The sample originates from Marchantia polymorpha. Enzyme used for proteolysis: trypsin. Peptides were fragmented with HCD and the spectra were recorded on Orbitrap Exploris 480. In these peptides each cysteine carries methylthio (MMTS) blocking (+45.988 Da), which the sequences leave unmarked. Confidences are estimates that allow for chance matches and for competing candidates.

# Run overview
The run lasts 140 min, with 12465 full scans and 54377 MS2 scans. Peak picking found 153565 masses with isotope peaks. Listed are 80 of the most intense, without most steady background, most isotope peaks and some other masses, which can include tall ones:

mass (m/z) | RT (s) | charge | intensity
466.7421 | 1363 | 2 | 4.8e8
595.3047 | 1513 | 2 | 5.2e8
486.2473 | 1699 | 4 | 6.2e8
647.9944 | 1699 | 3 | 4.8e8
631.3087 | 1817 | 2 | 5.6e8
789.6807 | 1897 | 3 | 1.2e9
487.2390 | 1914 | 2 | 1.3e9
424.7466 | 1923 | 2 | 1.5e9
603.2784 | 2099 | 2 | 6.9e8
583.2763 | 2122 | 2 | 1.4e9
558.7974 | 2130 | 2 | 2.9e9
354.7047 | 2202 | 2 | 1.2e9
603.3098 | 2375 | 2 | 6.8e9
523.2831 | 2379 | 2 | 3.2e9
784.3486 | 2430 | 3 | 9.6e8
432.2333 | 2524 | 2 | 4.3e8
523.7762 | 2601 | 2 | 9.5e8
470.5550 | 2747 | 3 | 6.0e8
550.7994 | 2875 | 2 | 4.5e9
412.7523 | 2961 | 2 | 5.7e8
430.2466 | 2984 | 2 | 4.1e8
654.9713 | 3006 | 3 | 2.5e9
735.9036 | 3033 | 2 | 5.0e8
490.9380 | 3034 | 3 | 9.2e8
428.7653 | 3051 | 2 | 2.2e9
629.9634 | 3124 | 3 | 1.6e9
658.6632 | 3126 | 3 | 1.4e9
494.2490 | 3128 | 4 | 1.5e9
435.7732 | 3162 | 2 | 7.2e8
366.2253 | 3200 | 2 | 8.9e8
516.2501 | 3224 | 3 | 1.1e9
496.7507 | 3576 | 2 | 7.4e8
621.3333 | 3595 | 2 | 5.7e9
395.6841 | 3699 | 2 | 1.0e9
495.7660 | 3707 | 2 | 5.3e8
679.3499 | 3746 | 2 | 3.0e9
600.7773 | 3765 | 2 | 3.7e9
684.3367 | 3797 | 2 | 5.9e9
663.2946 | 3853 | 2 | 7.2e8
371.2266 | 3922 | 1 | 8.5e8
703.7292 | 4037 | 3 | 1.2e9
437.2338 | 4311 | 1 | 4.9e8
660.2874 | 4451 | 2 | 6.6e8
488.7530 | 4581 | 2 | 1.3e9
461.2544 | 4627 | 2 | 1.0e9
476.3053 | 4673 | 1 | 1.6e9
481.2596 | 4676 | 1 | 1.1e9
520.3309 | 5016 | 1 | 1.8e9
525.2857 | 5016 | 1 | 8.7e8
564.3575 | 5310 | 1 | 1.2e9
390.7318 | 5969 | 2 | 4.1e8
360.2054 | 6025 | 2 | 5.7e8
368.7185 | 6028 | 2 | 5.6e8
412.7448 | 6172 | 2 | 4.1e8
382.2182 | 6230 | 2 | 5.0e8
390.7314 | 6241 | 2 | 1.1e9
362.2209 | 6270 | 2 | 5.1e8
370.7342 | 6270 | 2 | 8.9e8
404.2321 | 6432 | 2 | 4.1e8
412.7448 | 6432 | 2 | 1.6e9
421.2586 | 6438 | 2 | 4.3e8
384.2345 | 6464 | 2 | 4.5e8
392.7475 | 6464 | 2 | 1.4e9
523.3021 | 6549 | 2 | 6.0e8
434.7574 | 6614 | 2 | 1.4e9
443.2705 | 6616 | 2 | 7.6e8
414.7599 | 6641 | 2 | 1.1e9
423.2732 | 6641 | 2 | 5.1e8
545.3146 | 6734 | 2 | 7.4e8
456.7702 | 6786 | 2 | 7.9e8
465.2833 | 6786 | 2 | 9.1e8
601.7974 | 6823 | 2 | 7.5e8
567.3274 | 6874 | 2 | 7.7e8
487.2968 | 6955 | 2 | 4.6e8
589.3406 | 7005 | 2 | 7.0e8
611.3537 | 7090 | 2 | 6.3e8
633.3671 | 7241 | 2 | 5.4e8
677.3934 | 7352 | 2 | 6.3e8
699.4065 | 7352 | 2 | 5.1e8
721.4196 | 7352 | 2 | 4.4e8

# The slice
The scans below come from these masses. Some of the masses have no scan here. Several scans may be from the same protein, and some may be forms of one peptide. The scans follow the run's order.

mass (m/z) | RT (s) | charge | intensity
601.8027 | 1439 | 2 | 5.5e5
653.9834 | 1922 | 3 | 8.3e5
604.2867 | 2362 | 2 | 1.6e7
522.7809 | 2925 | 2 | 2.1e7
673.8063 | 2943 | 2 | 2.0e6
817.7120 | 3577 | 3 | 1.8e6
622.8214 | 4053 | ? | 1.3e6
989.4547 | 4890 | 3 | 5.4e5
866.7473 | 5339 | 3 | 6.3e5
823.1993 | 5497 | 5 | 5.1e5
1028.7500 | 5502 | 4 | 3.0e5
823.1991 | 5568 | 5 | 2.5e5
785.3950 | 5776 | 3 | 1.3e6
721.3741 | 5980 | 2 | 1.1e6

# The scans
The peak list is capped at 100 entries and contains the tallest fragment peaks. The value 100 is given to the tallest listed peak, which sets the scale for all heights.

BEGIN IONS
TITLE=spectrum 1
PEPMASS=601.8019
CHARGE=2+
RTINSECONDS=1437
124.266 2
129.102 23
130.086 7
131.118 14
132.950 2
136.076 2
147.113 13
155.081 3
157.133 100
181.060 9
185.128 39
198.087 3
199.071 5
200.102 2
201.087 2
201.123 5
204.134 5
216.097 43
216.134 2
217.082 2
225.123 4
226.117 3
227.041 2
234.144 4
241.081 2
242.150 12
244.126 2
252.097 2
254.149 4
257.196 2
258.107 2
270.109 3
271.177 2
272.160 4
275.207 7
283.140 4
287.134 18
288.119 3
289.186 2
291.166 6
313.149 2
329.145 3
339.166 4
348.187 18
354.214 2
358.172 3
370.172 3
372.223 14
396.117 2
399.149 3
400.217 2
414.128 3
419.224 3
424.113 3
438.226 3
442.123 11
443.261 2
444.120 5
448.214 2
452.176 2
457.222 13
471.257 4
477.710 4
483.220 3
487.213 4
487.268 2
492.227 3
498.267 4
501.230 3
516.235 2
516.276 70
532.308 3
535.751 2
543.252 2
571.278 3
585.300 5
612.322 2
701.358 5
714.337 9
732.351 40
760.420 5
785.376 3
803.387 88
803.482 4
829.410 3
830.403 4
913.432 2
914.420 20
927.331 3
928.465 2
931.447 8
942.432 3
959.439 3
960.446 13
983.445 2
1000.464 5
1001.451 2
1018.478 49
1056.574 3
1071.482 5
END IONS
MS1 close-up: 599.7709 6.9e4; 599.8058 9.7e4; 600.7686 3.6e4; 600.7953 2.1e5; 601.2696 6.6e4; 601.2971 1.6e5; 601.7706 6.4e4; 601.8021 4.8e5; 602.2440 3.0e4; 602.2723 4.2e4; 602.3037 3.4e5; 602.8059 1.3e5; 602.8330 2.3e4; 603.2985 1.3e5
Explained peaks: 157.133 (a2+) | 803.387 (y9+) | 516.276 (y6+) | 1018.478 (y11+) | 216.097 (int(SQ)) | 732.351 (y8+) | 185.128 (b2+) | 129.102 (y1-H2O+) | 914.420 (y10-NH3+) | 348.187 (y4+) | 287.134 (int(SQA)) | 372.223 (a4+) | 147.113 (y1+) | 457.222 (y10-H2O++) | 714.337 (y8-H2O+) | 931.447 (y10+) | 130.086 (y1-NH3+) | 291.166 (y3+) | 1000.464 (y11-H2O+) | 585.300 (y7-H2O+) | 199.071 (int(ES-H2O)) | 201.123 (int(IS)) | 272.160 (b3+) | 498.267 (y6-H2O+) | 234.144 (y2+) | 471.257 (b5+) | 283.140 (int(PAGG)) | 254.149 (b3-H2O+) | 288.119 (int(AES)) | 501.230 (y11-NH3++) | 370.172 (int(PAGGS)) | 785.376 (y9-H2O+) | 329.145 (int(QAE)) | 270.109 (int(AES-H2O)) | 419.224 (y5+) | 226.117 (int(PAG)) | 198.087 (int(SQ-H2O)) | 200.102 (int(QA)) | 443.261 (a5+) | 913.432 (y10-H2O+) | 216.134 (y2-H2O+) | 400.217 (b4+) | 201.087 (int(AE)) | 1001.451 (y11-NH3+) | 313.149 (int(SPAG)) | 217.082 (int(ES))
Assignment: AISQAESPAGGSK (99%)

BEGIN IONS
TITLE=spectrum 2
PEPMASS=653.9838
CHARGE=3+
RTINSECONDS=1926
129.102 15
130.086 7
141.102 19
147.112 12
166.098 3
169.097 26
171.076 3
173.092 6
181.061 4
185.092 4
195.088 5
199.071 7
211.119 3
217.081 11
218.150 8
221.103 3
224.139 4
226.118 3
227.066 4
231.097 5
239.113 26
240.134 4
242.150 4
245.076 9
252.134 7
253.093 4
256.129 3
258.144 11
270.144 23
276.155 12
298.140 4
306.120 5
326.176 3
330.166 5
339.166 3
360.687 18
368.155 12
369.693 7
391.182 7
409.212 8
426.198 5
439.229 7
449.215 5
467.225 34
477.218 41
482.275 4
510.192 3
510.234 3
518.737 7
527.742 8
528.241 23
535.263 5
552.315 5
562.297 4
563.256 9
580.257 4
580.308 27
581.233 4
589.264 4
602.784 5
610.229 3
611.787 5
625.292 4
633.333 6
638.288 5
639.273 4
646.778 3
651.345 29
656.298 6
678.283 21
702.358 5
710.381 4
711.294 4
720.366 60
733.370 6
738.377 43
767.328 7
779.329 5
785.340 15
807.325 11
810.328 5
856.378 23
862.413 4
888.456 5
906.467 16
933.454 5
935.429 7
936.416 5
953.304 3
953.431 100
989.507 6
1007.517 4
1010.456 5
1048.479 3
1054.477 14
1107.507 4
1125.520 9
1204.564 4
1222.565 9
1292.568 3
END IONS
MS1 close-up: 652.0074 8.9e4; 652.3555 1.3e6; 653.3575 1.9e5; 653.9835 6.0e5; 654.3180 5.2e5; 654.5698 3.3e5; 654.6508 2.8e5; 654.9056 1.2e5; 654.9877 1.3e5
Explained peaks: 953.431 (y8+) | 720.366 (b7-H2O+) | 738.377 (b7+) | 477.218 (y8++) | 467.225 (b4+) | 651.345 (b6+) | 580.308 (b5+) | 239.113 (b2+) | 169.097 (int(PA)) | 856.378 (y7+) | 270.144 (int(PAT)) | 528.241 (y4+) | 678.283 (int(PAEQHD)) | 141.102 (int(PA-CO)) | 360.687 (b7-H2O++) | 906.467 (b9+) | 785.340 (y6+) | 129.102 (y1-H2O+) | 1054.477 (y9+) | 276.155 (y2+) | 368.155 (b3+) | 147.112 (y1+) | 217.081 (int(DE-CO)) | 258.144 (y2-H2O+) | 1125.520 (y10+) | 563.256 (y10++) | 1222.565 (y11+) | 245.076 (int(DE)) | 527.742 (y9++) | 409.212 (b8-H2O++) | 369.693 (b7++) | 518.737 (y9-H2O++) | 391.182 (y3+) | 130.086 (y1-NH3+) | 439.229 (a4+) | 767.328 (y6-H2O+) | 252.134 (int(PAT-H2O)) | 656.298 (y5+) | 633.333 (b6-H2O+) | 173.092 (int(AT)) | 989.507 (b10-H2O+) | 602.784 (y11-H2O++) | 552.315 (a5+) | 638.288 (y5-H2O+) | 426.198 (int(PAEQ)) | 449.215 (b4-H2O+) | 888.456 (b9-H2O+) | 231.097 (int(TE)) | 611.787 (y11++) | 330.166 (int(TEV)) | 253.093 (int(HD)) | 1204.564 (y11-H2O+) | 562.297 (b5-H2O+) | 710.381 (a7+) | 1007.517 (b10+) | 639.273 (y5-NH3+) | 1107.507 (y10-H2O+) | 298.140 (int(PAE)) | 227.066 (int(DE-H2O)) | 185.092 (int(SP)) | 256.129 (int(ASP)) | 326.176 (b6++) | 510.234 (y4-H2O+) | 510.192 (int(EQHD)) | 211.119 (a2+) | 221.103 (b2-H2O+) | 1292.568 (y12-NH3+)
Assignment: HTEVIASPATPAEQHDEK (99%)

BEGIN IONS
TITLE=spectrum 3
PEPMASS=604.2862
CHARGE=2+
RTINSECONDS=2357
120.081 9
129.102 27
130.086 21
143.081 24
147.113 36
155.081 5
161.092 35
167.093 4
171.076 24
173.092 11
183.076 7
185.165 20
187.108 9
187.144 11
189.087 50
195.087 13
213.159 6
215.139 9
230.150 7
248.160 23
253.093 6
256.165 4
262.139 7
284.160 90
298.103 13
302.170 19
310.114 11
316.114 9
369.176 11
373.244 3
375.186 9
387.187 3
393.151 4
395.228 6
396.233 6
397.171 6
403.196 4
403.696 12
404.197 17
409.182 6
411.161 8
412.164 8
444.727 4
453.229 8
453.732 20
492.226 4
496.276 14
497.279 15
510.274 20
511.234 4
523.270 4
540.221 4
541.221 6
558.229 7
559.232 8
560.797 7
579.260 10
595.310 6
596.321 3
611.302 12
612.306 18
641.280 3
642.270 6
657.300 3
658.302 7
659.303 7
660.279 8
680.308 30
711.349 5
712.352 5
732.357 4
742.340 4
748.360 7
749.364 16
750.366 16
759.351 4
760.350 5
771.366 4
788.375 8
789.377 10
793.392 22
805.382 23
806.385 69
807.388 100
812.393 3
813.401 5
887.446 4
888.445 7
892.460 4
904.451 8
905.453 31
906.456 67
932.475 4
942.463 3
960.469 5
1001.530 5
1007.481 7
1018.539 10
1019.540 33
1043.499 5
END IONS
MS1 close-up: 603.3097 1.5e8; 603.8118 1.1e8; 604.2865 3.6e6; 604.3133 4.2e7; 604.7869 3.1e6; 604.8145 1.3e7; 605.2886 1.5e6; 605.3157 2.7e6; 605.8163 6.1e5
Explained peaks: 147.113 (y1+) | 680.308 (y6+) | 129.102 (y1-H2O+) | 793.392 (y7+) | 130.086 (y1-NH3+) | 298.103 (b3-H2O+) | 611.302 (b6-H2O+) | 173.092 (a2+) | 579.260 (y5+) | 316.114 (b3+) | 262.139 (y2+) | 183.076 (b2-H2O+) | 1007.481 (y9+) | 397.171 (b4-H2O+) | 492.226 (y4+) | 892.460 (y8+)
Assignment: EADVITSTEDK (90%)
Apparently also in the isolation window: STLVGHDTFTK (2+), giving 189.087 (b2+) | 248.160 (y2+) | 302.170 (b3+) | 395.228 (y3+) | 496.276 (y4+) | 748.360 (y6+) | 805.382 (y7+) | 904.451 (y8+)

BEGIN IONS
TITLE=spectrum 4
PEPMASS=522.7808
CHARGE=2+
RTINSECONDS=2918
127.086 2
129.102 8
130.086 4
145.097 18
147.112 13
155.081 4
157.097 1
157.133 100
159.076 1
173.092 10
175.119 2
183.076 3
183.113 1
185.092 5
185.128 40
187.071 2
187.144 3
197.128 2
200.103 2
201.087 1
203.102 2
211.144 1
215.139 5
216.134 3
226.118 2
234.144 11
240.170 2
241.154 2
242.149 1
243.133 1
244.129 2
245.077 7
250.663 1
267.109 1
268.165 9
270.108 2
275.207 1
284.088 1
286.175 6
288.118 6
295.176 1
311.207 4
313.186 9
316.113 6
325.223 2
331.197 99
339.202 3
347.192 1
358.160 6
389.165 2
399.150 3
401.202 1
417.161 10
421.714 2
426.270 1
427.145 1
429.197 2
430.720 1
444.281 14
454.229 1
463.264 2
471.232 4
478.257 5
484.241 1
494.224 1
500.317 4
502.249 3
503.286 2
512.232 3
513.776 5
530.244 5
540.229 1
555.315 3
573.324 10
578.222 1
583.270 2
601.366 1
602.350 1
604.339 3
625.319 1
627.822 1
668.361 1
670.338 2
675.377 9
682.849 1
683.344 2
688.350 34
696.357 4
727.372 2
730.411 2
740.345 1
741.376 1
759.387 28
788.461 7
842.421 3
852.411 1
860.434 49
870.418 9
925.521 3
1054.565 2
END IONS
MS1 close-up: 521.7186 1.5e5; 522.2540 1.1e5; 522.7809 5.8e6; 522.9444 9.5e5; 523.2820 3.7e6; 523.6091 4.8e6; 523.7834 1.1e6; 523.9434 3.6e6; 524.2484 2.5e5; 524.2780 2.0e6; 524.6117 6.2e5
Explained peaks: 157.133 (a2+) | 331.197 (y3+) | 860.434 (y8+) | 185.128 (b2+) | 688.350 (y6+) | 759.387 (y7+) | 145.097 (int(TA-CO)) | 444.281 (y4+) | 147.112 (y1+) | 234.144 (y2+) | 417.161 (int(TADE)) | 173.092 (int(TA)) | 573.324 (y5+) | 268.165 (b3-H2O+) | 313.186 (y3-H2O+) | 129.102 (y1-H2O+) | 245.077 (int(DE)) | 286.175 (b3+) | 288.118 (int(TAD)) | 316.113 (int(ADE)) | 358.160 (int(DEL)) | 478.257 (y9-H2O++) | 513.776 (precursor-H2O++) | 185.092 (int(PS)) | 215.139 (int(LT)) | 155.081 (int(TA-H2O)) | 130.086 (y1-NH3+) | 696.357 (b7-H2O+) | 339.202 (b4-H2O+) | 187.144 (int(LT-CO)) | 842.421 (y8-H2O+) | 216.134 (y2-H2O+) | 555.315 (y5-H2O+) | 187.071 (int(AD)) | 429.197 (int(ADEL)) | 583.270 (b6-H2O+) | 270.108 (int(TAD-H2O)) | 421.714 (y8-H2O++) | 197.128 (int(LT-H2O)) | 670.338 (y6-H2O+) | 454.229 (b5-H2O+) | 157.097 (int(PS-CO)) | 243.133 (int(EL)) | 426.270 (y4-H2O+) | 211.144 (int(LP)) | 159.076 (int(AD-CO)) | 741.376 (y7-H2O+) | 430.720 (y8++) | 401.202 (int(LTAD))
Assignment: ALTADELPSK (99%)
Apparently also in the isolation window: LAQAEEHLATLQSR (3+), giving 175.119 (y1+) | 604.339 (y5+) | 675.377 (y6+) | 788.461 (y7+) | 925.521 (y8+) | 1054.565 (y9+)

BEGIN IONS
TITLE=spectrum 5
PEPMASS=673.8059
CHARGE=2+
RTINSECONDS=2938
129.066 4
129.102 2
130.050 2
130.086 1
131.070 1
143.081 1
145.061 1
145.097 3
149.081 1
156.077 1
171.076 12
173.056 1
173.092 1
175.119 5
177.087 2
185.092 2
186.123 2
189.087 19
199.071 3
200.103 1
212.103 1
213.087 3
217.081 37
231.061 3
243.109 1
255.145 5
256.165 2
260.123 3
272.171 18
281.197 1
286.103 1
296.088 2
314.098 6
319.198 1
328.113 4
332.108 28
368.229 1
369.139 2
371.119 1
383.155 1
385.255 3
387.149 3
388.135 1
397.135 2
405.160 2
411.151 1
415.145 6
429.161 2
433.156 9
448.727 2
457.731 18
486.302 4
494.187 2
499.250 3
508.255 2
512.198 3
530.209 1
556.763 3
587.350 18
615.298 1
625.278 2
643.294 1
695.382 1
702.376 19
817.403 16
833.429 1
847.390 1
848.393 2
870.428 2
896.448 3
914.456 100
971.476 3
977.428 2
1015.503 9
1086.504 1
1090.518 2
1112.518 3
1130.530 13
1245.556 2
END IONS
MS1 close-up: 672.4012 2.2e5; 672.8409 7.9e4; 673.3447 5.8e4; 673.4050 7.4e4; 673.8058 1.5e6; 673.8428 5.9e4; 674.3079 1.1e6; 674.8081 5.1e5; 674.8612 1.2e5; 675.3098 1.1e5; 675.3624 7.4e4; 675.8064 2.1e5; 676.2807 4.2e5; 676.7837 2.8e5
Explained peaks: 914.456 (y8+) | 217.081 (b2+) | 332.108 (b3+) | 702.376 (y6+) | 189.087 (a2+) | 272.171 (y2+) | 587.350 (y5+) | 457.731 (y8++) | 817.403 (y7+) | 1130.530 (y10+) | 1015.503 (y9+) | 433.156 (b4+) | 415.145 (b4-H2O+) | 314.098 (b3-H2O+) | 255.145 (y2-NH3+) | 175.119 (y1+) | 486.302 (y4+) | 328.113 (int(PDD)) | 556.763 (y10-H2O++) | 385.255 (y3+) | 896.448 (y8-H2O+) | 213.087 (int(PD)) | 1112.518 (y10-H2O+) | 231.061 (int(DD)) | 199.071 (b2-H2O+) | 512.198 (b5-H2O+) | 499.250 (y9-H2O++) | 185.092 (int(PD-CO)) | 508.255 (y9++) | 1245.556 (y11+) | 429.161 (int(DDTP)) | 405.160 (a4+) | 448.727 (y8-H2O++) | 530.209 (b5+) | 368.229 (y3-NH3+) | 643.294 (int(PDDTTL))
Assignment: TDDTPDDTTLPR (99%)

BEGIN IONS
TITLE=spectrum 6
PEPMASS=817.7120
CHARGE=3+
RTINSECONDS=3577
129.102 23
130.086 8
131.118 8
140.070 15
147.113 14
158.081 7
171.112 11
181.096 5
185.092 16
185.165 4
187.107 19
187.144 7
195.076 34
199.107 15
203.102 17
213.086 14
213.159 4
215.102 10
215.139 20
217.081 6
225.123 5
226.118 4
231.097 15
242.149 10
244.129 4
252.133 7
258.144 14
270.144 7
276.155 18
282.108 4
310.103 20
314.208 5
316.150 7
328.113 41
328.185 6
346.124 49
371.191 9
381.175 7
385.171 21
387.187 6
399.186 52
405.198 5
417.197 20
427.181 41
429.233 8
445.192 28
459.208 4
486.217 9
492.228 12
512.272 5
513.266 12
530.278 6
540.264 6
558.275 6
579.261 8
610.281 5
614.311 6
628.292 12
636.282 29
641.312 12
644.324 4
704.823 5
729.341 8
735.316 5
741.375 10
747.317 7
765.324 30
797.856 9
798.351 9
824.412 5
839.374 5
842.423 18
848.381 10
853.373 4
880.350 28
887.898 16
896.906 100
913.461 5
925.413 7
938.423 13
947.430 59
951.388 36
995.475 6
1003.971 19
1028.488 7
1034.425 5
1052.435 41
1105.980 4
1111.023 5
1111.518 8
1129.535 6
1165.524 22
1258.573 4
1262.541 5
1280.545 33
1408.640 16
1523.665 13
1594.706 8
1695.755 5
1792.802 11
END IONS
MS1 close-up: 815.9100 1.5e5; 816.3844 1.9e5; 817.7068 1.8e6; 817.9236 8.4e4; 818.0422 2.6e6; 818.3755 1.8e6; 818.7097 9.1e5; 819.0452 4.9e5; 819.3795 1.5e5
Explained peaks: 896.906 (y17++) | 947.430 (y18++) | 346.124 (b3+) | 427.181 (b4-H2O+) | 1052.435 (y10+) | 328.113 (b3-H2O+) | 951.388 (y9+) | 1280.545 (y12+) | 765.324 (y7+) | 636.282 (y6+) | 445.192 (b4+) | 880.350 (y8+) | 129.102 (y1-H2O+) | 1165.524 (y11+) | 385.171 (int(PTAD)) | 417.197 (a4+) | 215.139 (int(IT)) | 187.107 (int(DV-CO)) | 1003.971 (y19++) | 276.155 (y2+) | 203.102 (y3++) | 1408.640 (y13+) | 887.898 (y17-H2O++) | 199.107 (int(TP)) | 231.097 (b2+) | 258.144 (y2-H2O+) | 147.113 (y1+) | 213.086 (b2-H2O+) | 938.423 (y18-H2O++) | 1523.665 (y14+) | 513.266 (int(PTADK)) | 492.228 (y4+) | 628.292 (int(PTADKD)) | 641.312 (b6-H2O+) | 171.112 (int(TP-CO)) | 1792.802 (y17+) | 215.102 (int(DV)) | 848.381 (y16++) | 798.351 (y15++ M+1) | 371.191 (int(TPTA)) | 797.856 (y15++) | 579.261 (y5+) | 1594.706 (y15+) | 1111.518 (y21++ M+1) | 130.086 (y1-NH3+) | 429.233 (int(TDVI)) | 316.150 (int(TDV)) | 747.317 (y7-H2O+) | 252.133 (int(PTA-H2O)) | 187.144 (int(IT-CO)) | 270.144 (int(PTA)) | 217.081 (int(TD)) | 387.187 (y3-H2O+) | 540.264 (b5-H2O+) | 328.185 (int(DVI)) | 530.278 (a5+) | 558.275 (b5+) | 704.823 (y13++) | 1111.023 (y21++) | 181.096 (int(TP-H2O)) | 1034.425 (y10-H2O+) | 839.374 (y16-H2O++) | 314.208 (int(VIT)) | 1262.541 (y12-H2O+) | 1695.755 (y16+) | 405.198 (y3+) | 213.159 (int(VI)) | 185.165 (int(VI-CO)) | 244.129 (int(DK))
Assignment: ETDVITPTADKDLTADEGSSEEK (99%)

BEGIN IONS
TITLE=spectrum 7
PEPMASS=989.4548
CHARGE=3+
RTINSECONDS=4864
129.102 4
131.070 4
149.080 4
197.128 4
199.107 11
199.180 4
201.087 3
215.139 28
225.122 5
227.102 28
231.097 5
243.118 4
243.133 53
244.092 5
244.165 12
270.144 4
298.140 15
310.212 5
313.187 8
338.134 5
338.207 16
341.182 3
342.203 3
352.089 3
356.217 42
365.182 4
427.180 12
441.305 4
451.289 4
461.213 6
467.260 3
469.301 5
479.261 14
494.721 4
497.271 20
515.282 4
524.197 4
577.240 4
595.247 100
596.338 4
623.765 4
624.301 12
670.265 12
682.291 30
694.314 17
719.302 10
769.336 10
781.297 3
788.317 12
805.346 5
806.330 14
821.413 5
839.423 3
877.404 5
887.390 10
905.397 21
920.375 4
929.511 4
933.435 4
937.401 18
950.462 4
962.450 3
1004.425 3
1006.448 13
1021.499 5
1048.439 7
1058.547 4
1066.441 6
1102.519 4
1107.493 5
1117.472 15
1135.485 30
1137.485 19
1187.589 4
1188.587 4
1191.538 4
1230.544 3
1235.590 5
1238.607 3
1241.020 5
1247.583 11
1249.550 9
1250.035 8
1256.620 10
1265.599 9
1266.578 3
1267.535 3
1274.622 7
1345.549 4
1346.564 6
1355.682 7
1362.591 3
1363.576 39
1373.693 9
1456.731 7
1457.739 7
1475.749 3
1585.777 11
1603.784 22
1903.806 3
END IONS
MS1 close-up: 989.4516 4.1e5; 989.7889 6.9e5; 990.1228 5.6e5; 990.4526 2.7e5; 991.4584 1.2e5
Explained peaks: 595.247 (y5+) | 243.133 (b2+) | 356.217 (b3+) | 1363.576 (y12+) | 682.291 (y12++) | 227.102 (int(EP)) | 215.139 (a2+) | 1603.784 (b14+) | 497.271 (y5-H3PO4+) | 1137.485 (y10+) | 937.401 (y8+) | 694.314 (y6+) | 338.207 (b3-H2O+) | 298.140 (int(PEA)) | 806.330 (y7-NH3+) | 670.265 (int(PEAENE)) | 427.180 (int(EPEA)) | 244.165 (y2+) | 1585.777 (b14-H2O+) | 199.107 (int(EP-CO)) | 1256.620 (b11-H2O+) | 719.302 (int(PPHEEE)) | 1373.693 (b12+) | 1265.599 (y12-H3PO4+) | 313.187 (y3-H3PO4+) | 1457.739 (b13-H2O+ M+1) | 1274.622 (b11+) | 1456.731 (b13-H2O+) | 1355.682 (b12-H2O+) | 1048.439 (y9-H2O+) | 461.213 (int(PPHE)) | 1066.441 (y9+) | 225.122 (b2-H2O+) | 231.097 (int(TE)) | 469.301 (b4+) | 1241.020 (y22-NH3++) | 805.346 (y7-H2O+) | 244.092 (int(EN)) | 129.102 (y1-H2O+) | 1058.547 (b9+) | 596.338 (y6-H3PO4+) | 1188.587 (b10+ M+1) | 441.305 (a4+) | 577.240 (y5-H2O+) | 929.511 (b8+) | 197.128 (int(VP)) | 1187.589 (b10+) | 451.289 (b4-H2O+) | 920.375 (y8-NH3+) | 201.087 (int(EA)) | 352.089 (int(PSS(ph))) | 839.423 (y8-H3PO4+)
Assignment: EILLPPHEEESVTEPEAENEVPSS(ph)PK (95%)

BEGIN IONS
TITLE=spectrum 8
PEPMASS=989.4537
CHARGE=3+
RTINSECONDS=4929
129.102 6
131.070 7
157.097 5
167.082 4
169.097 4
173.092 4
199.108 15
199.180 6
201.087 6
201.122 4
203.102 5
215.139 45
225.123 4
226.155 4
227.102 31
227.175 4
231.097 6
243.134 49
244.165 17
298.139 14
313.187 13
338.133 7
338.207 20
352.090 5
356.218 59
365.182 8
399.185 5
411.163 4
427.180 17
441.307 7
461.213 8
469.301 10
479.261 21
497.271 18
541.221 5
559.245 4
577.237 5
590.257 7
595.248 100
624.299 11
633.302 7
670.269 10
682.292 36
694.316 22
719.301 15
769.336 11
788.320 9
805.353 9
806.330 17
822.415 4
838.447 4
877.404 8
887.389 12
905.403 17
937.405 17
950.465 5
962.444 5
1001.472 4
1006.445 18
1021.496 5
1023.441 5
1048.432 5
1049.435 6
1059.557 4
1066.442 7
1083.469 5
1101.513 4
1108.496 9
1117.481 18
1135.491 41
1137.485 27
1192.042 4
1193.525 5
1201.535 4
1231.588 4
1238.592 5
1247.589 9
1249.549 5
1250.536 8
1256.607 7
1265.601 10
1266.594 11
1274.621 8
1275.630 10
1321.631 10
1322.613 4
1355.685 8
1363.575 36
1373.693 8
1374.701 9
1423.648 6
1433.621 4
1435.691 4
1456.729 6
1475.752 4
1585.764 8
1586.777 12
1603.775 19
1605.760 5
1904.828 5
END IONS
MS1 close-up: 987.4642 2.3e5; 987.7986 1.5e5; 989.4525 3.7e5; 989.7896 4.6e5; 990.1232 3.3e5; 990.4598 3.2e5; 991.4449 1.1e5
The same precursor as scan 7. Recurring here: that scan's y2+, y5+, y6+, y8+, y9+, y10+, y12+ and y12++.
Explained peaks: 595.248 (y5+) | 356.218 (b3+) | 243.134 (b2+) | 215.139 (a2+) | 682.292 (y12++) | 1363.575 (y12+) | 227.102 (int(EP)) | 1137.485 (y10+) | 694.316 (y6+) | 338.207 (b3-H2O+) | 1603.775 (b14+) | 497.271 (y5-H3PO4+) | 937.405 (y8+) | 806.330 (y7-NH3+) | 427.180 (int(EPEA)) | 244.165 (y2+) | 199.108 (int(EP-CO)) | 719.301 (int(PPHEEE)) | 298.139 (int(PEA)) | 313.187 (y3-H3PO4+) | 1586.777 (b14-H2O+ M+1) | 1266.594 (y12-H3PO4+ M+1) | 1265.601 (y12-H3PO4+) | 670.269 (int(PEAENE)) | 1275.630 (b11+ M+1) | 469.301 (b4+) | 805.353 (y7-H2O+) | 1374.701 (b12+ M+1) | 1373.693 (b12+) | 1355.685 (b12-H2O+) | 1585.764 (b14-H2O+) | 1274.621 (b11+) | 461.213 (int(PPHE)) | 1066.442 (y9+) | 441.307 (a4+) | 590.257 (int(PPHEE)) | 1256.607 (b11-H2O+) | 633.302 (y12-H3PO4++) | 129.102 (y1-H2O+) | 231.097 (int(TE)) | 201.087 (int(EA)) | 1049.435 (y9-H2O+ M+1) | 199.180 (int(IL-CO)) | 1456.729 (b13-H2O+) | 352.090 (int(PSS(ph))) | 577.237 (y5-H2O+) | 203.102 (int(TE-CO)) | 541.221 (int(PEAEN)) | 1048.432 (y9-H2O+) | 157.097 (y3-H3PO4++) | 225.123 (b2-H2O+) | 411.163 (y3+) | 201.122 (int(VT)) | 173.092 (int(EA-CO)) | 226.155 (y2-H2O+) | 227.175 (int(IL))
Assignment: EILLPPHEEESVTEPEAENEVPSS(ph)PK (99%)

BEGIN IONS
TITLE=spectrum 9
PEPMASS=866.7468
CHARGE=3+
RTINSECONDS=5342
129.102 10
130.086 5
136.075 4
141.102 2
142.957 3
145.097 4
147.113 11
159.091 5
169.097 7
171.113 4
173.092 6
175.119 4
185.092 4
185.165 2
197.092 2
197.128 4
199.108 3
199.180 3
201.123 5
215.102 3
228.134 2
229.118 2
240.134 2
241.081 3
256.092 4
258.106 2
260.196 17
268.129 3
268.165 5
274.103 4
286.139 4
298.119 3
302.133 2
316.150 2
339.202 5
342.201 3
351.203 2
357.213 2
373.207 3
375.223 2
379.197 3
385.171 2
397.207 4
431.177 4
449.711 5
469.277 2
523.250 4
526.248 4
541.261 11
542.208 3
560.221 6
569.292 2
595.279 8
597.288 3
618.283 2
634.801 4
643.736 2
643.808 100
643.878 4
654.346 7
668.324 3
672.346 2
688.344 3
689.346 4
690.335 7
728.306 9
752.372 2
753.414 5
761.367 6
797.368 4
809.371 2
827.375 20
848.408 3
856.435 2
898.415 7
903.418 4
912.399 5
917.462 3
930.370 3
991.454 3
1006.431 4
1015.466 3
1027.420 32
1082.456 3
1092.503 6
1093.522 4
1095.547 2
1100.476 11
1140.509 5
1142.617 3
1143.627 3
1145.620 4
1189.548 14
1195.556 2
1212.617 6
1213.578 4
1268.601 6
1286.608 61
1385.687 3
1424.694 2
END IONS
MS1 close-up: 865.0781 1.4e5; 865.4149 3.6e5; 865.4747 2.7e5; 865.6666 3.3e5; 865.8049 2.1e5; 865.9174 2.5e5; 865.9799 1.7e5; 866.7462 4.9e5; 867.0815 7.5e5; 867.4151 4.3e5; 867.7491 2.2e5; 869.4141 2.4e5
Explained peaks: 643.808 (y12++) | 1286.608 (y12+) | 827.375 (b8+) | 260.196 (y2+) | 1189.548 (y11+) | 147.113 (y1+) | 541.261 (int(PAVASD)) | 1100.476 (b11+) | 129.102 (y1-H2O+) | 728.306 (b7+) | 595.279 (y11++) | 169.097 (int(PA)) | 690.335 (y6+) | 898.415 (b9+) | 560.221 (b5+) | 1268.601 (y12-H2O+) | 173.092 (b2+) | 761.367 (y7+) | 1092.503 (y10+) | 130.086 (y1-NH3+) | 268.165 (int(PAV)) | 201.123 (int(DL-CO)) | 339.202 (int(PAVA)) | 256.092 (int(ASD-H2O)) | 634.801 (y12-H2O++) | 145.097 (a2+) | 274.103 (int(ASD)) | 171.113 (int(AV)) | 431.177 (b4+) | 397.207 (int(EPAV)) | 197.128 (int(VP)) | 526.248 (int(PPTTE)) | 991.454 (y9+) | 199.108 (int(PT)) | 1385.687 (y13+) | 1082.456 (b11-H2O+) | 597.288 (int(PPTTEA)) | 542.208 (b5-H2O+) | 375.223 (y3+) | 316.150 (int(SDL)) | 229.118 (int(DL)) | 809.371 (b8-H2O+) | 141.102 (int(PA-CO)) | 302.133 (b3+) | 357.213 (y3-H2O+) | 1195.556 (b12-H2O+)
Assignment: TAEEEPAVASDLVPPTTEAAEDDIK (99%)

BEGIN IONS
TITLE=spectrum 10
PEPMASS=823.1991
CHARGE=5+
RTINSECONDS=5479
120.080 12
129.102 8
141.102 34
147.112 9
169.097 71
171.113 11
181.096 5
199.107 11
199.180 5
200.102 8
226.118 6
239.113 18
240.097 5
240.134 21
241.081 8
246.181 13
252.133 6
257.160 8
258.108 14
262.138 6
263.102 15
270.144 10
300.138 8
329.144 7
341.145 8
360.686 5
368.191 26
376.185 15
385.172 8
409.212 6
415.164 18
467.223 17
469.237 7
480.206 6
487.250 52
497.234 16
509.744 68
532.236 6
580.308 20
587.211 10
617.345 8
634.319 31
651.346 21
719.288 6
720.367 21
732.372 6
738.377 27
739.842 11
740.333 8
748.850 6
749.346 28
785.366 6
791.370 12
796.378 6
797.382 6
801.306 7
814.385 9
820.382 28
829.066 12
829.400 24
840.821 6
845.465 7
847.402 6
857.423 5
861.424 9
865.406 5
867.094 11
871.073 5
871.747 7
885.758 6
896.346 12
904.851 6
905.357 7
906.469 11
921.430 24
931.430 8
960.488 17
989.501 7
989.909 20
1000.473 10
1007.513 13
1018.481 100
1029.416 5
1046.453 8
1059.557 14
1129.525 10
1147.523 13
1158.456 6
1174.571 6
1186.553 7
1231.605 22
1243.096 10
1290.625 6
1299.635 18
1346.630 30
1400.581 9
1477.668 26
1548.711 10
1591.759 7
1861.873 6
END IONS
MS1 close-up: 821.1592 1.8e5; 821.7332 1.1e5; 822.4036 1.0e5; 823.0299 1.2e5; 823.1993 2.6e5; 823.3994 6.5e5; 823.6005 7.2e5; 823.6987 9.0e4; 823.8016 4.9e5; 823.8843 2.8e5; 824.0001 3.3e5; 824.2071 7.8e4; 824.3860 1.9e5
Relative to scan 2, the neutral mass is about 2152.03 Da heavier. The peaks in common include that scan's b2+, b4+, b5+, b6+, b7+, b9+, b10+ and y1+.
Explained peaks: 1018.481 (y9+) | 169.097 (int(PA)) | 509.744 (y9++) | 487.250 (y4+) | 141.102 (int(PA-CO)) | 634.319 (y5+) | 1346.630 (y12+) | 749.346 (y6+) | 820.382 (y7+) | 738.377 (b7+) | 368.191 (int(PAAQ)) | 921.430 (y8+) | 829.400 (b23+++ M+1) | 240.134 (int(PAA)) | 651.346 (b6+) | 720.367 (b7-H2O+) | 580.308 (b5+) | 239.113 (b2+) | 1299.635 (b24++) | 467.223 (b4+) | 497.234 (int(PAAQE)) | 263.102 (int(DF)) | 258.108 (int(EQ)) | 1007.513 (b10+) | 1147.523 (y10+) | 120.080 (Imm-F) | 829.066 (b23+++) | 791.370 (b22+++) | 171.113 (int(TP-CO)) | 906.469 (b9+) | 199.107 (int(TP)) | 1243.096 (b23++) | 1000.473 (y9-H2O+) | 270.144 (int(PAT)) | 147.112 (y1+) | 200.102 (int(AQ)) | 341.145 (int(PQD)) | 129.102 (y1-H2O+) | 385.172 (int(PTAD)) | 1186.553 (b22++) | 329.144 (int(AEQ)) | 989.501 (b10-H2O+) | 469.237 (y4-H2O+) | 252.133 (int(PAT-H2O)) | 262.138 (y2+) | 748.850 (y14-H2O++) | 1290.625 (b24-H2O++) | 409.212 (b8-H2O++) | 226.118 (int(PQ)) | 532.236 (int(PTADF)) | 181.096 (int(TP-H2O)) | 360.686 (b7-H2O++) | 240.097 (int(EQ-H2O))
Assignment: HTEVIASPATPAEQHDEKDTVDILPAAQEPTADFPQDK (99%)

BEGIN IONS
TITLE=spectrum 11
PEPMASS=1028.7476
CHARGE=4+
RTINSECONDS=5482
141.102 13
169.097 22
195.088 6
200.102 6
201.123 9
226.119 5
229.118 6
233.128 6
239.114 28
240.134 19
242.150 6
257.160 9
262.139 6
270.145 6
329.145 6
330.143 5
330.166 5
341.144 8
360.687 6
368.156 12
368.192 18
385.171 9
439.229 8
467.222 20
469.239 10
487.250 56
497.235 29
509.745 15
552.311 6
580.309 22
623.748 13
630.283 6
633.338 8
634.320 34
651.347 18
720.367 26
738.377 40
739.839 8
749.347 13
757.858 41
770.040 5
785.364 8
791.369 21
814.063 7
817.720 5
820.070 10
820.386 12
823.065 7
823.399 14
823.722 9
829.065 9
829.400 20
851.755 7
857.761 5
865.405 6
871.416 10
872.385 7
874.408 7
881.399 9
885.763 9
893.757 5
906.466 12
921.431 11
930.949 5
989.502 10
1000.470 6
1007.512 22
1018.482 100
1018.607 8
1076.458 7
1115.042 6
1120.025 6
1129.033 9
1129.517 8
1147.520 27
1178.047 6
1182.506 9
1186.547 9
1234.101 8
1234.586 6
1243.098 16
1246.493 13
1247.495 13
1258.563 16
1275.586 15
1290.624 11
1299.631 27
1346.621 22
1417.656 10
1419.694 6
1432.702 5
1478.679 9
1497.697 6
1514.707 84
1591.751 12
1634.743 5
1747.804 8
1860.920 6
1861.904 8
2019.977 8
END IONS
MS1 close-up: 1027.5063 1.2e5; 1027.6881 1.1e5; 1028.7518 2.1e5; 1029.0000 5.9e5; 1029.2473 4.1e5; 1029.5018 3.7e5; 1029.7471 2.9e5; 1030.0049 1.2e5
Same neutral mass as scan 10, in a different charge state and at about the same time. Shared peaks include that scan's y5+, y6+, y7+, y8+, y9+, y9++, y10+ and y12+.
Explained peaks: 1018.482 (y9+) | 1514.707 (y14+) | 487.250 (y4+) | 757.858 (y14++) | 738.377 (b7+) | 634.320 (y5+) | 497.235 (int(PAAQE)) | 239.114 (b2+) | 1299.631 (b24++) | 1147.520 (y10+) | 720.367 (b7-H2O+) | 580.309 (b5+) | 1007.512 (b10+) | 169.097 (int(PA)) | 1346.621 (y12+) | 791.369 (b22+++) | 467.222 (b4+) | 829.400 (b23+++ M+1) | 240.134 (int(PAA)) | 651.347 (b6+) | 368.192 (int(PAAQ)) | 1258.563 (y11-NH3+) | 1243.098 (b23++) | 1275.586 (y11+) | 509.745 (y9++) | 141.102 (int(PA-CO)) | 749.347 (y6+) | 368.156 (b3+) | 820.386 (y7+) | 906.466 (b9+) | 921.431 (y8+) | 1290.624 (b24-H2O++) | 989.502 (b10-H2O+) | 469.239 (y4-H2O+) | 1417.656 (y13+) | 1186.547 (b22++) | 1129.033 (b21++) | 201.123 (int(TV)) | 829.065 (b23+++) | 385.171 (int(PTAD)) | 341.144 (int(PQD)) | 1129.517 (y10-H2O+) | 439.229 (a4+) | 1234.101 (b23-H2O++) | 1861.904 (b35++) | 633.338 (b6-H2O+) | 200.102 (int(AQ)) | 1178.047 (b22-NH3++) | 1497.697 (y14-NH3+) | 1120.025 (b21-H2O++) | 270.145 (int(PAT)) | 229.118 (int(EV)) | 1234.586 (b23-NH3++) | 1000.470 (y9-H2O+) | 360.687 (b7-H2O++) | 262.139 (y2+) | 552.311 (a5+) | 329.145 (int(AEQ)) | 226.119 (int(PQ)) | 1432.702 (b14+) | 330.166 (int(TEV))
Assignment: HTEVIASPATPAEQHDEKDTVDILPAAQEPTADFPQDK (99%)

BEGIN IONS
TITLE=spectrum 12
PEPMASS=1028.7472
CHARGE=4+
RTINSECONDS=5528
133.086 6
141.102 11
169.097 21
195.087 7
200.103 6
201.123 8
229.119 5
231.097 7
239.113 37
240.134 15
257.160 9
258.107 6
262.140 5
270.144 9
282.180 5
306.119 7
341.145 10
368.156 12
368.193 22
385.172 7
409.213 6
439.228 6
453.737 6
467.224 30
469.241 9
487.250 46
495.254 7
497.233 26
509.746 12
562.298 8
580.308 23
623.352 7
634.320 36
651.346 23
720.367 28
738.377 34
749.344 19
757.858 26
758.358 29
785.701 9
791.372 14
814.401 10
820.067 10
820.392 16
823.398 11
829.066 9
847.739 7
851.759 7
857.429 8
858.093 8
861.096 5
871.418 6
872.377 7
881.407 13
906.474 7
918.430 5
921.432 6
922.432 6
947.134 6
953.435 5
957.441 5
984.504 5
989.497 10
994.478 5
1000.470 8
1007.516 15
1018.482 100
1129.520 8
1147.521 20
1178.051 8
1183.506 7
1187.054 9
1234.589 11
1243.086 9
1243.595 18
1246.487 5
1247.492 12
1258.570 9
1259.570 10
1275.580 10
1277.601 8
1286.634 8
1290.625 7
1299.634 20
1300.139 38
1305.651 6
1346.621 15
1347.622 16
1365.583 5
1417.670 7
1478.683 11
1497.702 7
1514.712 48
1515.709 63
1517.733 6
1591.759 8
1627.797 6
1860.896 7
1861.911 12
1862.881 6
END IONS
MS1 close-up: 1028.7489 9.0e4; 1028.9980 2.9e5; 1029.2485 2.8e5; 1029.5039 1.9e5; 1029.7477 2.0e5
Same neutral mass as scan 10, in a different charge state. Recurring here: scan 10's y5+, y6+, y7+, y8+, y9+, y9++, y10+ and y12+.
Explained peaks: 1018.482 (y9+) | 1515.709 (y14+ M+1) | 1514.712 (y14+) | 487.250 (y4+) | 1300.139 (b24++ M+1) | 239.113 (b2+) | 634.320 (y5+) | 738.377 (b7+) | 467.224 (b4+) | 758.358 (y14++ M+1) | 720.367 (b7-H2O+) | 497.233 (int(PAAQE)) | 757.858 (y14++) | 651.346 (b6+) | 580.308 (b5+) | 368.193 (int(PAAQ)) | 169.097 (int(PA)) | 1147.521 (y10+) | 1299.634 (b24++) | 749.344 (y6+) | 1243.595 (b23++ M+1) | 820.392 (y7+) | 1347.622 (y12+ M+1) | 1346.621 (y12+) | 240.134 (int(PAA)) | 1007.516 (b10+) | 791.372 (b22+++) | 1861.911 (b35++) | 509.746 (y9++) | 368.156 (b3+) | 141.102 (int(PA-CO)) | 1234.589 (b23-NH3++) | 341.145 (int(PQD)) | 1275.580 (y11+) | 989.497 (b10-H2O+) | 814.401 (y15++) | 1259.570 (y11-NH3+ M+1) | 829.066 (b23+++) | 1258.570 (y11-NH3+) | 1243.086 (b23++) | 270.144 (int(PAT)) | 469.241 (y4-H2O+) | 562.298 (b5-H2O+) | 1178.051 (b22-NH3++) | 1286.634 (b13-H2O+) | 1129.520 (y10-H2O+) | 1000.470 (y9-H2O+) | 201.123 (int(TV)) | 906.474 (b9+) | 1290.625 (b24-H2O++) | 385.172 (int(PTAD)) | 231.097 (int(TE)) | 1417.670 (y13+) | 623.352 (a6+) | 495.254 (b10-H2O++) | 200.103 (int(AQ)) | 922.432 (y8+ M+1) | 439.228 (a4+) | 453.737 (b9++) | 921.432 (y8+) | 258.107 (int(EQ)) | 1627.797 (y15+) | 409.213 (b8-H2O++) | 229.119 (int(EV)) | 262.140 (y2+) | 282.180 (int(LPA)) | 994.478 (y37++++)
Assignment: HTEVIASPATPAEQHDEKDTVDILPAAQEPTADFPQDK (99%)

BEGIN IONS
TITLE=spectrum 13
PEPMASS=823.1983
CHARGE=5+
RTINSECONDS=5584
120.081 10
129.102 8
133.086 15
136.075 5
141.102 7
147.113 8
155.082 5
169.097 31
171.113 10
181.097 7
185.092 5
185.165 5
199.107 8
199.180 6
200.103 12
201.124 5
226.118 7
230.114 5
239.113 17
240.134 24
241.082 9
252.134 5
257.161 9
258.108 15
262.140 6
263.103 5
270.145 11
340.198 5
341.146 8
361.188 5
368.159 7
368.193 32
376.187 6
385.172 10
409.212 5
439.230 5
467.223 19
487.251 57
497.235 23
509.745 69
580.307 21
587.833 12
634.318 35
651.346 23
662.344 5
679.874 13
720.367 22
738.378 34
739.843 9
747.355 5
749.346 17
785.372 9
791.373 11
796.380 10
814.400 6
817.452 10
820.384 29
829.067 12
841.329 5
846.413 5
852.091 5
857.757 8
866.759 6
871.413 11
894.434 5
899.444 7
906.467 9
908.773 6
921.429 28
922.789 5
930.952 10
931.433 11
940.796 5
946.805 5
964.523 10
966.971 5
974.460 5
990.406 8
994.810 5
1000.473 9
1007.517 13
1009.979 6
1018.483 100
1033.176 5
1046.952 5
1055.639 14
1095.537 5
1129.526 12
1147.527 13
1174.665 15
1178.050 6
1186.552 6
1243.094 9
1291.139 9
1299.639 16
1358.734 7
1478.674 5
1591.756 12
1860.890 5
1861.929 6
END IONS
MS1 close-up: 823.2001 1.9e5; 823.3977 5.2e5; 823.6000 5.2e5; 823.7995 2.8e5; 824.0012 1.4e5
Same precursor as scan 10, but 2 min later. Recurring here: that scan's y4+, y5+, y6+, y7+, y8+, y9+, y9++ and y10+.
Explained peaks: 1018.483 (y9+) | 509.745 (y9++) | 487.251 (y4+) | 634.318 (y5+) | 738.378 (b7+) | 368.193 (int(PAAQ)) | 169.097 (int(PA)) | 820.384 (y7+) | 921.429 (y8+) | 240.134 (int(PAA)) | 651.346 (b6+) | 497.235 (int(PAAQE)) | 720.367 (b7-H2O+) | 580.307 (b5+) | 467.223 (b4+) | 749.346 (y6+) | 239.113 (b2+) | 1299.639 (b24++) | 258.108 (int(EQ)) | 1007.517 (b10+) | 1147.527 (y10+) | 200.103 (int(AQ)) | 829.067 (b23+++) | 270.145 (int(PAT)) | 791.373 (b22+++) | 120.081 (Imm-F) | 385.172 (int(PTAD)) | 171.113 (int(TP-CO)) | 906.467 (b9+) | 1000.473 (y9-H2O+) | 1243.094 (b23++) | 147.113 (y1+) | 341.146 (int(PQD)) | 199.107 (int(TP)) | 129.102 (y1-H2O+) | 141.102 (int(PA-CO)) | 181.097 (int(TP-H2O)) | 226.118 (int(PQ)) | 368.159 (b3+) | 814.400 (y15++) | 866.759 (b24+++) | 262.140 (y2+) | 1178.050 (b22-NH3++) | 1186.552 (b22++) | 922.789 (b26+++) | 263.103 (int(DF)) | 201.124 (int(TV)) | 185.092 (int(SP)) | 230.114 (int(EQ-CO)) | 439.230 (a4+) | 409.212 (b8-H2O++) | 252.134 (int(PAT-H2O))
Assignment: HTEVIASPATPAEQHDEKDTVDILPAAQEPTADFPQDK (99%)

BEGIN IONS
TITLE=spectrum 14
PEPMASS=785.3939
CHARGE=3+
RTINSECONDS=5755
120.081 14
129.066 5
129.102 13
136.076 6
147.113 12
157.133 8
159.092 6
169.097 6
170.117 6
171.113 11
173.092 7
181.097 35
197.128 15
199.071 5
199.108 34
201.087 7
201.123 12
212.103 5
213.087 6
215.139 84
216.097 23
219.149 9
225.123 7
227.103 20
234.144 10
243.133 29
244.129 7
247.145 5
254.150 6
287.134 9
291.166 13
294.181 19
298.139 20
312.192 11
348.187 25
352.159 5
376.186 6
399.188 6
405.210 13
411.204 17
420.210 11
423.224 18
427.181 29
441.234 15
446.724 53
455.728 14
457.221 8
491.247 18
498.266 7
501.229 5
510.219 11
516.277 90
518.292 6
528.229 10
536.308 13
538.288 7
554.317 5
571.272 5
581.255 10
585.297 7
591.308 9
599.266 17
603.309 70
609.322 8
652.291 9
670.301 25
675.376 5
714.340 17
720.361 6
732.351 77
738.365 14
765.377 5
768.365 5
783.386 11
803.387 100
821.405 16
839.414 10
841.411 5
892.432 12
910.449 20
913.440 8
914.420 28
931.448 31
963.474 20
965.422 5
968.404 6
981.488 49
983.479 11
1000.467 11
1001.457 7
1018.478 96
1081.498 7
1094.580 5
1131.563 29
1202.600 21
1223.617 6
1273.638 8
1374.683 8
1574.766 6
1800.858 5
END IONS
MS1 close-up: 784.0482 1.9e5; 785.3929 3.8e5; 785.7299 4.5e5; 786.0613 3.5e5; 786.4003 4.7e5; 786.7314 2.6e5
Compared with scan 1, this peptide measures about 1151.57 Da heavier. Recurring here: that scan's y2+, y3+, y4+, y6+, y8+, y9+, y10+ and y11+.
Explained peaks: 803.387 (y9+) | 1018.478 (y11+) | 516.277 (y6+) | 215.139 (a2+) | 732.351 (y8+) | 603.309 (y7+) | 181.097 (int(PT-H2O)) | 199.108 (int(PT)) | 931.448 (y10+) | 243.133 (b2+) | 1131.563 (y12+) | 427.181 (int(PEAE)) | 914.420 (y10-NH3+) | 348.187 (y4+) | 216.097 (int(SQ)) | 1202.600 (y13+) | 298.139 (int(PEA)) | 227.103 (int(PE)) | 423.224 (b4-H2O+) | 714.340 (y8-H2O+) | 599.266 (int(PEAETA)) | 441.234 (b4+) | 291.166 (y3+) | 129.102 (y1-H2O+) | 536.308 (b5-H2O+) | 201.123 (int(IS)) | 147.113 (y1+) | 171.113 (int(PT-CO)) | 1000.467 (y11-H2O+) | 312.192 (a3+) | 234.144 (y2+) | 528.229 (int(PEAET)) | 287.134 (int(SQA)) | 457.221 (y10-H2O++) | 1273.638 (y14+) | 913.440 (y10-H2O+) | 1374.683 (y15+) | 609.322 (int(PTLPEA)) | 225.123 (b2-H2O+) | 201.087 (int(EA)) | 498.266 (y6-H2O+) | 538.288 (int(PTLPE)) | 173.092 (int(TA)) | 585.297 (y7-H2O+) | 1001.457 (y11-NH3+) | 244.129 (int(TAA)) | 1223.617 (b12+) | 1574.766 (y17+) | 169.097 (int(PA)) | 554.317 (b5+) | 129.066 (int(AG)) | 1800.858 (y19+) | 501.229 (y11-NH3++)
Assignment: EIPTLPEAETAAISQAESPAGGSK (99%)

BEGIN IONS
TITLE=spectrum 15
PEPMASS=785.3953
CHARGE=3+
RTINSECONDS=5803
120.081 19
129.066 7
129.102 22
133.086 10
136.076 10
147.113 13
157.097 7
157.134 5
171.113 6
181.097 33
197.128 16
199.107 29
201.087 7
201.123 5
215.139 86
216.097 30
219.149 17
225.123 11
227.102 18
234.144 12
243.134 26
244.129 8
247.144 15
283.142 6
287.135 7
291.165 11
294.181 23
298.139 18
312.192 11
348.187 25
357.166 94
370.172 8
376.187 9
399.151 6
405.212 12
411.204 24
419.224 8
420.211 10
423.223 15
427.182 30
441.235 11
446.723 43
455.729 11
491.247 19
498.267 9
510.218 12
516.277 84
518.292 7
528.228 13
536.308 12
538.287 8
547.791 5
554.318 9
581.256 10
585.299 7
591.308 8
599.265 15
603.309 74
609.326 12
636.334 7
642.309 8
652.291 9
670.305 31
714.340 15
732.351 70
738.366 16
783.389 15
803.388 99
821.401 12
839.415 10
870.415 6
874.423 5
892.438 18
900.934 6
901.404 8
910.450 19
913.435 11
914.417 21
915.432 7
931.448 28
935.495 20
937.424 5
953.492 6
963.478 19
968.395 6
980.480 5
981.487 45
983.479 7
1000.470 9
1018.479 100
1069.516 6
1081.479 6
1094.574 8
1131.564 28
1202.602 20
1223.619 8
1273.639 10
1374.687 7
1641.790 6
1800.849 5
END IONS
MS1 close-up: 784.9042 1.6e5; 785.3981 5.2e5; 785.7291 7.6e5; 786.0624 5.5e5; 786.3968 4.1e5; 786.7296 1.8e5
The same precursor as scan 14. Shared peaks include that scan's y9+, y10+, y11+, y12+, y13+, y14+, y15+ and y19+.
Explained peaks: 1018.479 (y11+) | 803.388 (y9+) | 215.139 (a2+) | 516.277 (y6+) | 603.309 (y7+) | 732.351 (y8+) | 181.097 (int(PT-H2O)) | 216.097 (int(SQ)) | 427.182 (int(PEAE)) | 199.107 (int(PT)) | 931.448 (y10+) | 1131.564 (y12+) | 243.134 (b2+) | 348.187 (y4+) | 129.102 (y1-H2O+) | 914.417 (y10-NH3+) | 1202.602 (y13+) | 298.139 (int(PEA)) | 227.102 (int(PE)) | 423.223 (b4-H2O+) | 599.265 (int(PEAETA)) | 714.340 (y8-H2O+) | 528.228 (int(PEAET)) | 147.113 (y1+) | 536.308 (b5-H2O+) | 234.144 (y2+) | 609.326 (int(PTLPEA)) | 312.192 (a3+) | 913.435 (y10-H2O+) | 441.235 (b4+) | 291.165 (y3+) | 225.123 (b2-H2O+) | 1273.639 (y14+) | 498.267 (y6-H2O+) | 554.318 (b5+) | 1000.470 (y11-H2O+) | 419.224 (y5+) | 370.172 (int(PAGGS)) | 538.287 (int(PTLPE)) | 244.129 (int(TAA)) | 1223.619 (b12+) | 1374.687 (y15+) | 287.135 (int(SQA)) | 129.066 (int(AG)) | 201.087 (int(EA)) | 585.299 (y7-H2O+) | 283.142 (int(PAGG)) | 900.934 (y19++) | 171.113 (int(PT-CO)) | 1800.849 (y19+) | 201.123 (int(IS))
Assignment: EIPTLPEAETAAISQAESPAGGSK (99%)

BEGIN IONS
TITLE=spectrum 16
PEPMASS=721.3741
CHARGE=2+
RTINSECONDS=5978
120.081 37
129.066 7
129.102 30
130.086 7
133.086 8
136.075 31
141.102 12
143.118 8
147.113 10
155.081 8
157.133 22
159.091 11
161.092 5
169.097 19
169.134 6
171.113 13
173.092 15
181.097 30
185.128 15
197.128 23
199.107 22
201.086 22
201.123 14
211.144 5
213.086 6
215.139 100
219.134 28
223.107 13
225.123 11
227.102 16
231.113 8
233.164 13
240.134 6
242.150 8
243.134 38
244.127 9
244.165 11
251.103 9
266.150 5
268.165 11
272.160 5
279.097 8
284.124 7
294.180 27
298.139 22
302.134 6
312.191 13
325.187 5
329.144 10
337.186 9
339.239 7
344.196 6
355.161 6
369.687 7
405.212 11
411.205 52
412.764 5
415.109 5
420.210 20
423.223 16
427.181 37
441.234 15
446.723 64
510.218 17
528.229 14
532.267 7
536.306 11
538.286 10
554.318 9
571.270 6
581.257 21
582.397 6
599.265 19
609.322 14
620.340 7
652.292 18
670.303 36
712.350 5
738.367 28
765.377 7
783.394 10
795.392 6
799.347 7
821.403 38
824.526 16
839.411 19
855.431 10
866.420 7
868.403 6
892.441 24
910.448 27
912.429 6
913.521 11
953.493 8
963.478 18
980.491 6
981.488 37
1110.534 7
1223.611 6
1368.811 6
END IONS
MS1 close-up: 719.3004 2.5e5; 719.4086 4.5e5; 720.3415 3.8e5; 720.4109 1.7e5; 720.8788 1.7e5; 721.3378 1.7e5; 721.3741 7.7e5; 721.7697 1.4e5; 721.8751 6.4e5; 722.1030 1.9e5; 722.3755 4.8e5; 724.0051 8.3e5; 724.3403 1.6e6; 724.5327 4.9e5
Relative to scan 14, the neutral mass is about 912.43 Da lighter. Shared peaks include that scan's b2+, b4+, b5+ and b12+. Moved by the same mass: scan 14's y12+ to 219.134 (y2+ here).
Explained peaks: 215.139 (a2+) | 243.134 (b2+) | 219.134 (y2+) | 423.223 (b4-H2O+) | 441.234 (b4+) | 201.123 (y2-H2O+) | 312.191 (a3+) | 536.306 (b5-H2O+) | 225.123 (b2-H2O+) | 554.318 (b5+) | 980.491 (b9+) | 1223.611 (b12+) | 272.160 (y3-H2O+)
Assignment: EIPTLPEAETAAIS (80%); else other (20%)

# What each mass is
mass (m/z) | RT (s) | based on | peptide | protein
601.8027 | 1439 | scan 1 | AISQAESPAGGSK | Uncharacterized protein (A0A2R6WKH0)
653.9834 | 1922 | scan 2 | HTEVIASPATPAEQHDEK | Uncharacterized protein (A0A2R6WKH0)
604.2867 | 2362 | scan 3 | EADVITSTEDK | Uncharacterized protein (A0A2R6WKH0)
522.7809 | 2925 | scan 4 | ALTADELPSK | Uncharacterized protein (A0A2R6WKH0)
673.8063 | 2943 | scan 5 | TDDTPDDTTLPR | Uncharacterized protein (A0A2R6WKH0)
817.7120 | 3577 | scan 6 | ETDVITPTADKDLTADEGSSEEK | Uncharacterized protein (A0A2R6WKH0)
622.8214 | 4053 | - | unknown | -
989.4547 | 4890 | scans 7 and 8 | EILLPPHEEESVTEPEAENEVPSS(ph)PK | Uncharacterized protein (A0A2R6WKH0)
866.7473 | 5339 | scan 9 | TAEEEPAVASDLVPPTTEAAEDDIK | Uncharacterized protein (A0A2R6WKH0)
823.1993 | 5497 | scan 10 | HTEVIASPATPAEQHDEKDTVDILPAAQEPTADFPQDK | Uncharacterized protein (A0A2R6WKH0)
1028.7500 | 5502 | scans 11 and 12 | HTEVIASPATPAEQHDEKDTVDILPAAQEPTADFPQDK | Uncharacterized protein (A0A2R6WKH0)
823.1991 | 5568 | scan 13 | HTEVIASPATPAEQHDEKDTVDILPAAQEPTADFPQDK | Uncharacterized protein (A0A2R6WKH0)
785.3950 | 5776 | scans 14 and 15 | EIPTLPEAETAAISQAESPAGGSK | Uncharacterized protein (A0A2R6WKH0)
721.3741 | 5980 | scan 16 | EIPTLPEAETAAIS (uncertain) | Uncharacterized protein (A0A2R6WKH0), if the peptide is right

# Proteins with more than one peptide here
- Scans 1, 2, 3, 4, 5, 6, 7, 8, 9, 10, 11, 12, 13, 14 and 15: 10 peptides of Uncharacterized protein (MARPO_0081s0068, A0A2R6WKH0). These scans cover residues 1602-1627, 1690-1710, 1745-1782, 1791-1827, 1939-1962 and 2150-2172 of its 9934 residues. Scan 16 may belong here too.